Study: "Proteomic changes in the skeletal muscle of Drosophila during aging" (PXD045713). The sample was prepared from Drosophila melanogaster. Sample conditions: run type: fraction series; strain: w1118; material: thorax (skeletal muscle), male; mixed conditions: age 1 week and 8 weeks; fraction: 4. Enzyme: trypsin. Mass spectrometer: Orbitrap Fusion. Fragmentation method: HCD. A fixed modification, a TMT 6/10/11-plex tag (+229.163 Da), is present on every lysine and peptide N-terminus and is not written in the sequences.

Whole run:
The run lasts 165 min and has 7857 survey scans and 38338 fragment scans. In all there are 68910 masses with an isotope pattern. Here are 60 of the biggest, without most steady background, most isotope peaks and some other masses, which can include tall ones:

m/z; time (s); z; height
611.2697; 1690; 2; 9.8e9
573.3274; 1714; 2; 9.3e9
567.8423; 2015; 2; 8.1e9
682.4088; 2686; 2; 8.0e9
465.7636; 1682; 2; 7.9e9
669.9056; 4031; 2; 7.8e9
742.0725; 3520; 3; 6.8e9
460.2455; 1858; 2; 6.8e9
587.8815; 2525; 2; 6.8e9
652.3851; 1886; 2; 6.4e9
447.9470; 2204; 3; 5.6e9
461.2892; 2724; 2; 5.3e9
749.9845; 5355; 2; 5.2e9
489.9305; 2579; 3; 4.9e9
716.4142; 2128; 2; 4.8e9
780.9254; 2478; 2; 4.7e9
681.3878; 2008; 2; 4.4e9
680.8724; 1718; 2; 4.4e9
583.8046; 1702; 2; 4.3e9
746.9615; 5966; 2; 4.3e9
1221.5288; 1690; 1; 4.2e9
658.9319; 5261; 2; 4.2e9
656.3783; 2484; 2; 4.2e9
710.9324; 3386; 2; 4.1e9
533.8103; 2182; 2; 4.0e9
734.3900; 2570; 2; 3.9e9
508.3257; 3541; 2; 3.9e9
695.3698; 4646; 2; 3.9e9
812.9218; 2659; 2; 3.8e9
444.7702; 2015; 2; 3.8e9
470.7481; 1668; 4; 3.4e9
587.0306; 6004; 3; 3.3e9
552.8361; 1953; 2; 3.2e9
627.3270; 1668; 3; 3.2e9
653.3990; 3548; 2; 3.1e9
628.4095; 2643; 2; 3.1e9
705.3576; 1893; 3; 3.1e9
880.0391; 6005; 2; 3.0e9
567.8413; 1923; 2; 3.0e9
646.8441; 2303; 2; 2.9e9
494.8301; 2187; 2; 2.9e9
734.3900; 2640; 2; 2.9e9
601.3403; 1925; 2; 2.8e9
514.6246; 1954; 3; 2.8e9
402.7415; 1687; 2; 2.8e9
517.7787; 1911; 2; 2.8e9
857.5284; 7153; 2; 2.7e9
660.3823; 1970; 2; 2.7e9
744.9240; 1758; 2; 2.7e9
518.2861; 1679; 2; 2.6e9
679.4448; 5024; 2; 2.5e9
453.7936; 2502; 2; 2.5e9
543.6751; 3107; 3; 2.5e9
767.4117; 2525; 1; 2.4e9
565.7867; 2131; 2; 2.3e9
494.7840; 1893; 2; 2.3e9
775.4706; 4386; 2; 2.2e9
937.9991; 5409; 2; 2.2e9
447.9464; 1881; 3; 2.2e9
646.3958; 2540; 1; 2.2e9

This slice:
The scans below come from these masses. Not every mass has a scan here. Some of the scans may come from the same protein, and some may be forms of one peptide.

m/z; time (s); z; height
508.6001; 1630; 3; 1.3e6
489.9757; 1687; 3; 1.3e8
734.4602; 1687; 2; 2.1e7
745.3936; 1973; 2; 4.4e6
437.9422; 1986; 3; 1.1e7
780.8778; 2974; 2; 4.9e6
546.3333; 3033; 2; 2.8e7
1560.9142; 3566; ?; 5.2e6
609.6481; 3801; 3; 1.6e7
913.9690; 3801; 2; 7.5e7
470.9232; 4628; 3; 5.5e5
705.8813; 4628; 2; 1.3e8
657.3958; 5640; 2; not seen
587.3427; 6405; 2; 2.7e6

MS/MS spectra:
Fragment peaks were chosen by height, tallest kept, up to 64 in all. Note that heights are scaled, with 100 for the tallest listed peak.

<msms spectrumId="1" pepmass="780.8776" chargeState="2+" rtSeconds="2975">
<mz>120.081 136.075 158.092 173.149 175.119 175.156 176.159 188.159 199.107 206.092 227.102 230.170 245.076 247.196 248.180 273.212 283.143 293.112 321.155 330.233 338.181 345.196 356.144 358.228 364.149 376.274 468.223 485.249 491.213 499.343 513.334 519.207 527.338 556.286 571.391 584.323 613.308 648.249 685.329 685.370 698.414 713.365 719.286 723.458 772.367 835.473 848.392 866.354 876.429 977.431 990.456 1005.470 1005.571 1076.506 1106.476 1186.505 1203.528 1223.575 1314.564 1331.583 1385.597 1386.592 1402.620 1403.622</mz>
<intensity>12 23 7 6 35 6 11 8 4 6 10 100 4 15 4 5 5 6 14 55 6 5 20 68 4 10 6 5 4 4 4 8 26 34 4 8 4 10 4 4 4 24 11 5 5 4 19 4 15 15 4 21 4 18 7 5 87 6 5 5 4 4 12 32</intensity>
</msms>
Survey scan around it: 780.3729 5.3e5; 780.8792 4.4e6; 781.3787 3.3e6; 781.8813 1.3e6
Identified fragments: 175.119 [y1 +R] | 338.181 [y2 +Y] | 485.249 [y3 +F] | 556.286 [y4 +A] | 685.329 [y5 +E] | 848.392 [y6 +Y] | 977.431 [y7 +E] | 1106.476 [y8 +E] | 1203.528 [y9 +P] | 358.228 [b1 +Q] | 584.323 [b3 +PE] | 713.365 [b4 +E] | 876.429 [b5 +Y] | 1005.470 [b6 +E] | 1076.506 [b7 +A] | 1223.575 [b8 +F] | 158.092 [y1-NH3] | 321.155 [y2-NH3] | 468.223 [y3-NH3] | 1186.505 [y9-NH3] | 330.233 [a1] | 685.370 [a4] | 772.367 [prec-NH3^2] | 199.107 [int PE-CO] | 227.102 [int PE] | 293.112 [int EY] | 356.144 [int PEE] | 364.149 [int YEA] | 519.207 [int PEEY] | 648.249 [int PEEYE] | 719.286 [int PEEYEA] | 120.081 [immonium F] | 136.075 [immonium Y] | 230.170 [tag ion]
Peptide call: QPEEYEAFYR - 0.99
From: Heat shock protein 75 kDa, mitochondrial (Trap1, A1Z6L9)

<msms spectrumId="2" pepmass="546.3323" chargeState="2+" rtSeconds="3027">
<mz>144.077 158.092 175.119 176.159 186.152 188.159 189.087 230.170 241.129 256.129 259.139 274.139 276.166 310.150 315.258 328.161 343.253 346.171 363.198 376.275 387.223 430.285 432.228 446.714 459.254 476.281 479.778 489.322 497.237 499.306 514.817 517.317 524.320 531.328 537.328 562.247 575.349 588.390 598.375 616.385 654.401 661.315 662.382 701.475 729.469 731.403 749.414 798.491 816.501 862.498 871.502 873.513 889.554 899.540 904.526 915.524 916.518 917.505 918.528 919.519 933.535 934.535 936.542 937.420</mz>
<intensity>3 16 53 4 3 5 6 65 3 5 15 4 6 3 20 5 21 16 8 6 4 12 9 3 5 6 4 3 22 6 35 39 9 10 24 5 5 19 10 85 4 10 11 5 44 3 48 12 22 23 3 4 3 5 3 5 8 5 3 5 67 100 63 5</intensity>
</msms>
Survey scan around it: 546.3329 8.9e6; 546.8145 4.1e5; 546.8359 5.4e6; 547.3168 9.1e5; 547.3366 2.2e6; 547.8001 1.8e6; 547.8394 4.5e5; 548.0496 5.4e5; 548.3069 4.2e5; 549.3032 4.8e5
Identified fragments: 175.119 [y1 +R] | 276.166 [y2 +T] | 363.198 [y3 +S] | 476.281 [y4 +I] | 575.349 [y5 +V] | 662.382 [y6 +S] | 749.414 [y7 +S] | 343.253 [b1 +L] | 430.285 [b2 +S] | 517.317 [b3 +S] | 616.385 [b4 +V] | 729.469 [b5 +I] | 816.501 [b6 +S] | 158.092 [y1-NH3] | 259.139 [y2-NH3] | 346.171 [y3-NH3] | 459.254 [y4-NH3] | 731.403 [y7-H2O] | 499.306 [b3-H2O] | 598.375 [b4-H2O] | 798.491 [b6-H2O] | 899.540 [b7-H2O] | 315.258 [a1] | 489.322 [a3] | 588.390 [a4] | 701.475 [a5] | 537.328 [prec-H2O^2] | 189.087 [int ST] | 256.129 [int SSV-H2O] | 274.139 [int SSV] | 387.223 [int SSVI] | 230.170 [tag ion]
Peptide call: LSSVISTR - 0.99
From: Heat shock protein 75 kDa, mitochondrial (Trap1, A1Z6L9)

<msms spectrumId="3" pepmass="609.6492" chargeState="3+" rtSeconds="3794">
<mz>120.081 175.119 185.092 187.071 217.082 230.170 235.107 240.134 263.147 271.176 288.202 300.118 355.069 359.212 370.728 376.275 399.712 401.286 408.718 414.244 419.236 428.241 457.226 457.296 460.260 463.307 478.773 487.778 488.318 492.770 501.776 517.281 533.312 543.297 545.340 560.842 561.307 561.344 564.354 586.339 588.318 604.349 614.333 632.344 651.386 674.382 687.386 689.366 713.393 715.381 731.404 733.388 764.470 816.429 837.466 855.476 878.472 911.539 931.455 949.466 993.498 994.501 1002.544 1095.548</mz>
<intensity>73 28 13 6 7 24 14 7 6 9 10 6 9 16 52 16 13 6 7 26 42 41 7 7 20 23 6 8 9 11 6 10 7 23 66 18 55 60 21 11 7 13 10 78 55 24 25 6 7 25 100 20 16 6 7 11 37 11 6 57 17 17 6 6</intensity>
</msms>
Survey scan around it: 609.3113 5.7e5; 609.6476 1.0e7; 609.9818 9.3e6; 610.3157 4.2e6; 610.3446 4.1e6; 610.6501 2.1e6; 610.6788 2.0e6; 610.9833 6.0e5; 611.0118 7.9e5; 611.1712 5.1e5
Identified fragments: 175.119 [y1 +R] | 288.202 [y2 +L] | 401.286 [y3 +L] | 488.318 [y4 +S] | 545.340 [y5 +G] | 674.382 [y6 +E] | 731.404 [y7 +G] | 878.472 [y8 +F] | 993.498 [y9 +D] | 359.212 [b1 +E] | 460.260 [b2 +T] | 561.307 [b3 +T] | 632.344 [b4 +A] | 733.388 [b5 +T] | 949.466 [b7 +TD] | 271.176 [y2-NH3] | 713.393 [y7-H2O] | 543.297 [b3-H2O] | 614.333 [b4-H2O] | 715.381 [b5-H2O] | 816.429 [b6-H2O] | 931.455 [b7-H2O] | 533.312 [a3] | 604.349 [a4] | 187.071 [int GE] | 217.082 [int TD] | 120.081 [immonium F] | 230.170 [tag ion] | 994.501 [y9 13C]
Peptide call: ETTATTDFGEGSLLR - 0.99
From: Heat shock protein 75 kDa, mitochondrial (Trap1, A1Z6L9)

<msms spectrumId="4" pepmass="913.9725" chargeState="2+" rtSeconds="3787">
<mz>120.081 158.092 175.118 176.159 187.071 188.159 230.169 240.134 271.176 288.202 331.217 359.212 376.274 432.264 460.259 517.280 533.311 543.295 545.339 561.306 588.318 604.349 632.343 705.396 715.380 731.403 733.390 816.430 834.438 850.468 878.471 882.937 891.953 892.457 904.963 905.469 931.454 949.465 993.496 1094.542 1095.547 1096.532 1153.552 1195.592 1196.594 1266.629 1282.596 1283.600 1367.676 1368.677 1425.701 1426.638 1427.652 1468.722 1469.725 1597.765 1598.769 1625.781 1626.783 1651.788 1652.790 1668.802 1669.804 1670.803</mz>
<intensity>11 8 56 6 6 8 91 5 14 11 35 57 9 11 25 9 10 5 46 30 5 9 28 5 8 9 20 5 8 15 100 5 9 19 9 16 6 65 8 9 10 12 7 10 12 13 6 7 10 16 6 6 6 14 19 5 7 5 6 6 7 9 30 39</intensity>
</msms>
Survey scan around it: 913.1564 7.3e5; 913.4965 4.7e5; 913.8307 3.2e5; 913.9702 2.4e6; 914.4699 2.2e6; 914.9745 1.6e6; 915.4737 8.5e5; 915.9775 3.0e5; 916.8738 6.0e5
The same neutral mass as scan 3, in a different charge state and at about the same time. Recurring here: that scan's b5, b7, y1, y2, y5, y7, y8 and y9.
Identified fragments: 175.118 [y1 +R] | 288.202 [y2 +L] | 545.339 [y5 +GSL] | 731.403 [y7 +GE] | 878.471 [y8 +F] | 993.496 [y9 +D] | 1094.542 [y10 +T] | 1195.592 [y11 +T] | 1266.629 [y12 +A] | 1367.676 [y13 +T] | 1468.722 [y14 +T] | 359.212 [b1 +E] | 460.259 [b2 +T] | 561.306 [b3 +T] | 632.343 [b4 +A] | 733.390 [b5 +T] | 834.438 [b6 +T] | 949.465 [b7 +D] | 1096.532 [b8 +F] | 1153.552 [b9 +G] | 1282.596 [b10 +E] | 1426.638 [b12 +GS] | 158.092 [y1-NH3] | 271.176 [y2-NH3] | 543.295 [b3-H2O] | 715.380 [b5-H2O] | 816.430 [b6-H2O] | 931.454 [b7-H2O] | 331.217 [a1] | 432.264 [a2] | 533.311 [a3] | 604.349 [a4] | 705.396 [a5] | 904.963 [prec-H2O^2] | 187.071 [int GE] | 120.081 [immonium F] | 230.169 [tag ion] | 905.469 [prec-H2O^2 13C] | 1095.547 [y10 13C] | 1196.594 [y11 13C] | 1283.600 [b10 13C] | 1368.677 [y13 13C] | 1427.652 [b12 13C] | 1469.725 [y14 13C]
Peptide call: ETTATTDFGEGSLLR - 0.99
From: Heat shock protein 75 kDa, mitochondrial (Trap1, A1Z6L9)

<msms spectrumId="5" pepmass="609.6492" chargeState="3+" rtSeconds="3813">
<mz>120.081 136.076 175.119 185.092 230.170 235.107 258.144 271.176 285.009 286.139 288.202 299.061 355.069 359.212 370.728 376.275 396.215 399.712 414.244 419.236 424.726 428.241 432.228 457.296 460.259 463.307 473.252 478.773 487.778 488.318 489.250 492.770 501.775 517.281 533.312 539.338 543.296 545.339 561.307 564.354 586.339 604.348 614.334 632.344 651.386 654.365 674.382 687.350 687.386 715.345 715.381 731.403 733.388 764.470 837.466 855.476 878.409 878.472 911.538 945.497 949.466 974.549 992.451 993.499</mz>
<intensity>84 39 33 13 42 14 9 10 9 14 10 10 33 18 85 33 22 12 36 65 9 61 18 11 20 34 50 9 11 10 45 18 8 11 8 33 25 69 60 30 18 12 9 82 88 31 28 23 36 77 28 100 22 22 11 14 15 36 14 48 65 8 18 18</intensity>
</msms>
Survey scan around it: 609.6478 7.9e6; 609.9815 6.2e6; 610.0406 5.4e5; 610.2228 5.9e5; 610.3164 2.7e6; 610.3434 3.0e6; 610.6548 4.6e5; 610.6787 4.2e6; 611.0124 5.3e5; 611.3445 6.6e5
Same precursor as scan 3 and at about the same time. Recurring here: scan 3's y1, y2, y4, y5, y6, y7, y8 and y9.
Identified fragments: 175.119 [y1 +R] | 288.202 [y2 +L] | 488.318 [y4 +SL] | 545.339 [y5 +G] | 674.382 [y6 +E] | 731.403 [y7 +G] | 878.472 [y8 +F] | 993.499 [y9 +D] | 359.212 [b1 +E] | 460.259 [b2 +T] | 561.307 [b3 +T] | 632.344 [b4 +A] | 733.388 [b5 +T] | 949.466 [b7 +TD] | 271.176 [y2-NH3] | 543.296 [b3-H2O] | 614.334 [b4-H2O] | 715.381 [b5-H2O] | 533.312 [a3] | 604.348 [a4] | 258.144 [int GSL] | 120.081 [immonium F] | 230.170 [tag ion]
Peptide call: ETTATTDFGEGSLLR - 0.99
From: Heat shock protein 75 kDa, mitochondrial (Trap1, A1Z6L9)

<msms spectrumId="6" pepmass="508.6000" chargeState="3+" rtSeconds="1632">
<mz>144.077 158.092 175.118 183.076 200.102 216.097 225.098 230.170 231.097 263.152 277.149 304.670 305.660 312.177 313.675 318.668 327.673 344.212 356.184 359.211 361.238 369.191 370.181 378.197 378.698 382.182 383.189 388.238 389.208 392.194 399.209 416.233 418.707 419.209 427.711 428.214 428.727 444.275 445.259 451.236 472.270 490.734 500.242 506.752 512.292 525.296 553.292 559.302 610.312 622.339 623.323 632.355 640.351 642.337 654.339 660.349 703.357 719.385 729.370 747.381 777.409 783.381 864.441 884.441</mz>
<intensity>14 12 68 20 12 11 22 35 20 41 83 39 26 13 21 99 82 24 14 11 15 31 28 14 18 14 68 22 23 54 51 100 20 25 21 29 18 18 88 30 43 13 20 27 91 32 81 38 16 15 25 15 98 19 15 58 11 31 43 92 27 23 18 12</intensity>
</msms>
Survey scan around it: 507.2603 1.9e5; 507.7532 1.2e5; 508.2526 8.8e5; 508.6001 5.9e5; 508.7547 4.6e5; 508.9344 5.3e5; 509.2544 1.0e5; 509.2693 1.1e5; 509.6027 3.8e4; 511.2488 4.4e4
Identified fragments: 175.118 [y1 +R] | 312.177 [y2 +H] | 399.209 [y3 +S] | 512.292 [y4 +I] | 640.351 [y5 +Q] | 777.409 [y6 +H] | 389.208 [y6^2] | 864.441 [y7 +S] | 344.212 [b1 +N] | 472.270 [b2 +Q] | 559.302 [b3 +S] | 660.349 [b4 +T] | 747.381 [b5 +S] | 884.441 [b6 +H] | 506.752 [b7^2 +Q] | 158.092 [y1-NH3] | 382.182 [y3-NH3] | 622.339 [y5-H2O] | 623.323 [y5-NH3] | 642.337 [b4-H2O] | 729.370 [b5-H2O] | 444.275 [a2] | 632.355 [a4] | 719.385 [a5] | 230.170 [tag ion]
Peptide call: NQSTSHQISHR - 0.99
From: Klarsicht protein (klar, Q9Y0E4)

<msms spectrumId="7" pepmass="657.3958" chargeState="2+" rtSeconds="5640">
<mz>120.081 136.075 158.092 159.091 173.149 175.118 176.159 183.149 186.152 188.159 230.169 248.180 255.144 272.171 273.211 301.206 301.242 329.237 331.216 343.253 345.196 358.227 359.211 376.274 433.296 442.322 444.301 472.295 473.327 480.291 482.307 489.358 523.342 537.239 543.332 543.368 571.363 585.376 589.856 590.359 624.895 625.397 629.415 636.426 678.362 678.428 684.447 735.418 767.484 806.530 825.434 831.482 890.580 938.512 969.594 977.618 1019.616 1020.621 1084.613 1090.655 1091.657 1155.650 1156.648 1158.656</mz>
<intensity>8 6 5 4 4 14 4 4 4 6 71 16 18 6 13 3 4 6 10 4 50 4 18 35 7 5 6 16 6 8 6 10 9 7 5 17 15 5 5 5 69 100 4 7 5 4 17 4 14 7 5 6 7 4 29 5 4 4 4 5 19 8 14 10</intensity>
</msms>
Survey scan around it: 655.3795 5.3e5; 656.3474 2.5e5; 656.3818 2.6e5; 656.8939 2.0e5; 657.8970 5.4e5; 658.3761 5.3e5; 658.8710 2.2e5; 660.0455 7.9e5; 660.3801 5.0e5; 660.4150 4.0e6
Identified fragments: 376.274 [y1 +K] | 489.358 [y2 +L] | 636.426 [y3 +F] | 806.530 [y5 +GL] | 969.594 [y6 +Y] | 345.196 [b1 +D] | 678.362 [b4 +YGL] | 825.434 [b5 +F] | 938.512 [b6 +L] | 120.081 [immonium F] | 136.075 [immonium Y] | 230.169 [tag ion]
Peptide call: DYGLFLK - 0.95
From: Heat shock protein 75 kDa, mitochondrial (Trap1, A1Z6L9)

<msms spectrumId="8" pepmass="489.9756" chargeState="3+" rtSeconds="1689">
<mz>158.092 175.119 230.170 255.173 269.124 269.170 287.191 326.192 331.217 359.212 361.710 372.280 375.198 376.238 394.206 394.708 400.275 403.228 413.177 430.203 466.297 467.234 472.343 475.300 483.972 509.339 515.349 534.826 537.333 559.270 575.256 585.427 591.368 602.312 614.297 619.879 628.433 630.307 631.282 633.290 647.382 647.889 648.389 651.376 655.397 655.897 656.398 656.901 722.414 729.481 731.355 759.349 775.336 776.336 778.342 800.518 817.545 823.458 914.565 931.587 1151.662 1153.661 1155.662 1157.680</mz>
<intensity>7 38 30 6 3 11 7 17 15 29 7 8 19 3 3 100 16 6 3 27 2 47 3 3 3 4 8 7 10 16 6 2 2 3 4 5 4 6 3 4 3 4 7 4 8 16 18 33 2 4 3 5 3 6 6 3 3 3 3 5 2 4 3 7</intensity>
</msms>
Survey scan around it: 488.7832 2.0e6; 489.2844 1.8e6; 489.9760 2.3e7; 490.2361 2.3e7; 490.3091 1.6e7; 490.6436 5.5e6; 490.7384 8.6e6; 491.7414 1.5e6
Identified fragments: 175.119 [y1 +R] | 817.545 [y5] | 931.587 [y6 +N] | 466.297 [y6^2] | 534.826 [y7^2 +H] | 591.368 [y8^2 +L] | 287.191 [b1 +G] | 400.275 [b2 +L] | 537.333 [b3 +H] | 269.170 [b3^2] | 651.376 [b4 +N] | 326.192 [b4^2] | 722.414 [b5 +A] | 361.710 [b5^2] | 823.458 [b6 +T] | 158.092 [y1-NH3] | 515.349 [y2-NH3] | 628.433 [y3-NH3] | 729.481 [y4-NH3] | 800.518 [y5-NH3] | 914.565 [y6-NH3] | 403.228 [b6-H2O^2] | 372.280 [a2] | 509.339 [a3] | 483.972 [prec-H2O^3] | 230.170 [tag ion]
Peptide call: GLHNATIKR - 0.99
From: Cyclope, isoform A (cype, Q9VMS1)

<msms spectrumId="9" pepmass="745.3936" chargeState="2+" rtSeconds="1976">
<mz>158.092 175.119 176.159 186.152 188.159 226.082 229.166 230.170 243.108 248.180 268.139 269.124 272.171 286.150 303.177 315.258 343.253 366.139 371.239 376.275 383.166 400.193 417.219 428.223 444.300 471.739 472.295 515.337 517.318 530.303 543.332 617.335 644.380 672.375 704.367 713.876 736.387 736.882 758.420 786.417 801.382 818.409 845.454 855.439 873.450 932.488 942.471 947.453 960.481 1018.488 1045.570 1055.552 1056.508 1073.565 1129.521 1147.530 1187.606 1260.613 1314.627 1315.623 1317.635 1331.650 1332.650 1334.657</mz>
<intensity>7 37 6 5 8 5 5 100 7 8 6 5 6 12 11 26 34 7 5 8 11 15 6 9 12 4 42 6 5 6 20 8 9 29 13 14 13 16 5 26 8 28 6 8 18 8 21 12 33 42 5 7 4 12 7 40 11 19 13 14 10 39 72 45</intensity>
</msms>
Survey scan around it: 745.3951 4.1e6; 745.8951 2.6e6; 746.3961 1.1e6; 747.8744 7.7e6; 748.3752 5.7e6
Identified fragments: 175.119 [y1 +R] | 303.177 [y2 +Q] | 417.219 [y3 +N] | 530.303 [y4 +L] | 617.335 [y5 +S] | 704.367 [y6 +S] | 818.409 [y7 +N] | 947.453 [y8 +E] | 1018.488 [y9 +A] | 1147.530 [y10 +E] | 343.253 [b1 +L] | 472.295 [b2 +E] | 543.332 [b3 +A] | 672.375 [b4 +E] | 786.417 [b5 +N] | 873.450 [b6 +S] | 960.481 [b7 +S] | 1073.565 [b8 +L] | 1187.606 [b9 +N] | 158.092 [y1-NH3] | 286.150 [y2-NH3] | 400.193 [y3-NH3] | 801.382 [y7-NH3] | 1129.521 [y10-H2O] | 855.439 [b6-H2O] | 942.471 [b7-H2O] | 1055.552 [b8-H2O] | 315.258 [a1] | 444.300 [a2] | 515.337 [a3] | 644.380 [a4] | 758.420 [a5] | 845.454 [a6] | 932.488 [a7] | 1045.570 [a8] | 736.387 [prec-H2O^2] | 736.882 [prec-NH3^2] | 243.108 [int NQ] | 230.170 [tag ion]
Peptide call: LEAENSSLNQR - 0.99
From: Splicing factor Cactin (cactin, Q9VR99)

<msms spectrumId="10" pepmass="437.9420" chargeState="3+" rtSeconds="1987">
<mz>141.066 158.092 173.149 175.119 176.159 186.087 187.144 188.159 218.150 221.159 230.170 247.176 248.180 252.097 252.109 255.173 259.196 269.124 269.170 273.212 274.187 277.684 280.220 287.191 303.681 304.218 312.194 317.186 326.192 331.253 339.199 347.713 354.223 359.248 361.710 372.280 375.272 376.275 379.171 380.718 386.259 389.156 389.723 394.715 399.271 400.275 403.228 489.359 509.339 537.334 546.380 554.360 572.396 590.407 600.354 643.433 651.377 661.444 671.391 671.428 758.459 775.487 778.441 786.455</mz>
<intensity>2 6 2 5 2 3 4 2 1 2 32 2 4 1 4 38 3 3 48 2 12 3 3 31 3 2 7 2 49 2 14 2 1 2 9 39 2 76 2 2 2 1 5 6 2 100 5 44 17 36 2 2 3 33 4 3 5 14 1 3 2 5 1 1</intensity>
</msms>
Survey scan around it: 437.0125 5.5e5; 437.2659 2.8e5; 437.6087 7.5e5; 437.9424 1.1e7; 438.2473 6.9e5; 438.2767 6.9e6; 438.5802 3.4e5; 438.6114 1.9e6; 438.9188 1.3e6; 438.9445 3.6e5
Compared with scan 8, this peptide measures about 156.10 Da lighter. Shared peaks include scan 8's b1, b2, b3, b3^2, b4, b4^2 and b5^2. Moved by the same mass: scan 8's y5 to 661.444 (y4 here), y6 to 775.487 (y5 here).
Identified fragments: 376.275 [y1 +K] | 489.359 [y2 +I] | 590.407 [y3 +T] | 661.444 [y4 +A] | 775.487 [y5 +N] | 287.191 [b1 +G] | 400.275 [b2 +L] | 537.334 [b3 +H] | 269.170 [b3^2] | 651.377 [b4 +N] | 326.192 [b4^2] | 361.710 [b5^2 +A] | 359.248 [y1-NH3] | 572.396 [y3-H2O] | 643.433 [y4-H2O] | 758.459 [y5-NH3] | 317.186 [b4-H2O^2] | 403.228 [b6-H2O^2] | 259.196 [a1] | 372.280 [a2] | 509.339 [a3] | 158.092 [int NA-CO] | 186.087 [int NA] | 252.109 [int HN] | 230.170 [tag ion]
Peptide call: GLHNATIK - 0.99
From: Cyclope, isoform A (cype, Q9VMS1)

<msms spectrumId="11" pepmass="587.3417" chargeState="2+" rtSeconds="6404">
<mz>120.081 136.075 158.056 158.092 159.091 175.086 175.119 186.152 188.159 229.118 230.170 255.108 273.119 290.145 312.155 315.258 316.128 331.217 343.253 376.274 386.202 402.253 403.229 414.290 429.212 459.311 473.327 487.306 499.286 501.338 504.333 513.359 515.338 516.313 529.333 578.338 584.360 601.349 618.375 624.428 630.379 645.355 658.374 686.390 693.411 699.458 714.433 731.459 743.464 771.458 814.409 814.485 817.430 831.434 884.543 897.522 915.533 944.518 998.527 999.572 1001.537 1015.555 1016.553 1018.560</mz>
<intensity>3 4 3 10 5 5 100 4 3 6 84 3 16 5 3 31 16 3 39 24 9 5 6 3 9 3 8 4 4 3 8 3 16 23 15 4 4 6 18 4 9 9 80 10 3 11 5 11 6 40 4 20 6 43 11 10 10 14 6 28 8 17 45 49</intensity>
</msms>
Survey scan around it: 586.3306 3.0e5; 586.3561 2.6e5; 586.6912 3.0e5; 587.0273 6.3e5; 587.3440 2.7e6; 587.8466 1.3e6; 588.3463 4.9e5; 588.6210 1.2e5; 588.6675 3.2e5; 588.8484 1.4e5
Identified fragments: 175.119 [y1 +R] | 290.145 [y2 +D] | 403.229 [y3 +L] | 516.313 [y4 +I] | 645.355 [y5 +E] | 831.434 [y6 +W] | 343.253 [b1 +I] | 529.333 [b2 +W] | 658.374 [b3 +E] | 771.458 [b4 +I] | 884.543 [b5 +L] | 999.572 [b6 +D] | 158.092 [y1-NH3] | 273.119 [y2-NH3] | 386.202 [y3-NH3] | 499.286 [y4-NH3] | 814.409 [y6-NH3] | 315.258 [a1] | 501.338 [a2] | 630.379 [a3] | 743.464 [a4] | 578.338 [prec-H2O^2] | 229.118 [int LD] | 316.128 [int WE] | 429.212 [int WEI] | 159.091 [immonium W] | 230.170 [tag ion]
Peptide call: IWEILDR - 0.99
From: LD18126p (EG:171D11.2, Q8SWW9)
Another precursor seems to contribute: TALAIDTIINQK, charge 3, m/z 587.03; its peaks: 376.274 [y1] | 402.253 [b2] | 504.333 [y2] | 515.338 [b3] | 618.375 [y3] | 699.458 [b5] | 731.459 [y4] | 814.485 [b6] | 915.533 [b7]

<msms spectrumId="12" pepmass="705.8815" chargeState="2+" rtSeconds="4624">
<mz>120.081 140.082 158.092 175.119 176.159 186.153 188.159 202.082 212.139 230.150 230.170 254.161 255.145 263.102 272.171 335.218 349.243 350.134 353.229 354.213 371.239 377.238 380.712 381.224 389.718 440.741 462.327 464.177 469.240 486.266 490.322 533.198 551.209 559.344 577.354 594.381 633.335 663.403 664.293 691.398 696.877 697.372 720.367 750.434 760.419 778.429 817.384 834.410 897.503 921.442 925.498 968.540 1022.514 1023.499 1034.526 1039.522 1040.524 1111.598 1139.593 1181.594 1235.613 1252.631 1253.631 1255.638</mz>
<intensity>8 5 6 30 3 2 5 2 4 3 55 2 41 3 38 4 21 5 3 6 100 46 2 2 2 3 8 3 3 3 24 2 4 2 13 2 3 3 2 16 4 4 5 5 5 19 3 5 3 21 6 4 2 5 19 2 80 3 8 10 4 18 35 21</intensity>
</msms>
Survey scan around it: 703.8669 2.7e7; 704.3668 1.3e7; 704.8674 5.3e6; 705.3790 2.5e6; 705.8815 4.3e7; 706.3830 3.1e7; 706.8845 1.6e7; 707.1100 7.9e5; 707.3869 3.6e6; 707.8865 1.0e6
Identified fragments: 175.119 [y1 +R] | 272.171 [y2 +P] | 371.239 [y3 +V] | 486.266 [y4 +D] | 633.335 [y5 +F] | 720.367 [y6 +S] | 834.410 [y7 +N] | 921.442 [y8 +S] | 1034.526 [y9 +I] | 377.238 [b1 +F] | 490.322 [b2 +I] | 577.354 [b3 +S] | 691.398 [b4 +N] | 778.429 [b5 +S] | 925.498 [b6 +F] | 1040.524 [b7 +D] | 1139.593 [b8 +V] | 158.092 [y1-NH3] | 254.161 [y2-H2O] | 255.145 [y2-NH3] | 353.229 [y3-H2O] | 354.213 [y3-NH3] | 469.240 [y4-NH3] | 817.384 [y7-NH3] | 559.344 [b3-H2O] | 760.419 [b5-H2O] | 1022.514 [b7-H2O] | 1023.499 [b7-NH3] | 349.243 [a1] | 462.327 [a2] | 663.403 [a4] | 750.434 [a5] | 897.503 [a6] | 1111.598 [a8] | 696.877 [prec-H2O^2] | 697.372 [prec-NH3^2] | 202.082 [int SN] | 263.102 [int FD] | 350.134 [int SFD] | 464.177 [int NSFD] | 120.081 [immonium F] | 230.170 [tag ion]
Peptide call: FISNSFDVPR - 0.99
From: Heat shock protein 75 kDa, mitochondrial (Trap1, A1Z6L9)

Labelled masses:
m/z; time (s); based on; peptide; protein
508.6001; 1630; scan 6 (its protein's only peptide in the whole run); NQSTSHQISHR; klar (rests on one peptide)
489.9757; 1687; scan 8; GLHNATIKR; cype
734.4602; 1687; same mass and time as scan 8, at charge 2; GLHNATIKR; cype
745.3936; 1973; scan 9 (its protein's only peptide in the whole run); LEAENSSLNQR; cactin (rests on one peptide)
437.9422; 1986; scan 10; GLHNATIK; cype
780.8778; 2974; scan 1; QPEEYEAFYR; Trap1
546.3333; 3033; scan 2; LSSVISTR; Trap1
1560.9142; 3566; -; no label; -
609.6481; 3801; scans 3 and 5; ETTATTDFGEGSLLR; Trap1
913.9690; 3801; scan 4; ETTATTDFGEGSLLR; Trap1
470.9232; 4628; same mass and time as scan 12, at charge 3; FISNSFDVPR; Trap1
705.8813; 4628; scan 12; FISNSFDVPR; Trap1
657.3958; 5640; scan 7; DYGLFLK; Trap1
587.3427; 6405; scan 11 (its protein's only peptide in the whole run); IWEILDR; EG:171D11.2 (rests on one peptide)

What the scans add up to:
- Scans 1, 2, 3, 4, 5, 7 and 12: 5 peptides of Heat shock protein 75 kDa, mitochondrial (Trap1, A1Z6L9). These scans cover residues 305-314, 402-409, 421-437 and 549-563 of its 691 residues.
- Scans 8 and 10: 2 peptides of Cyclope, isoform A (cype, Q9VMS1). These scans cover residues 16-24 of its 77 residues.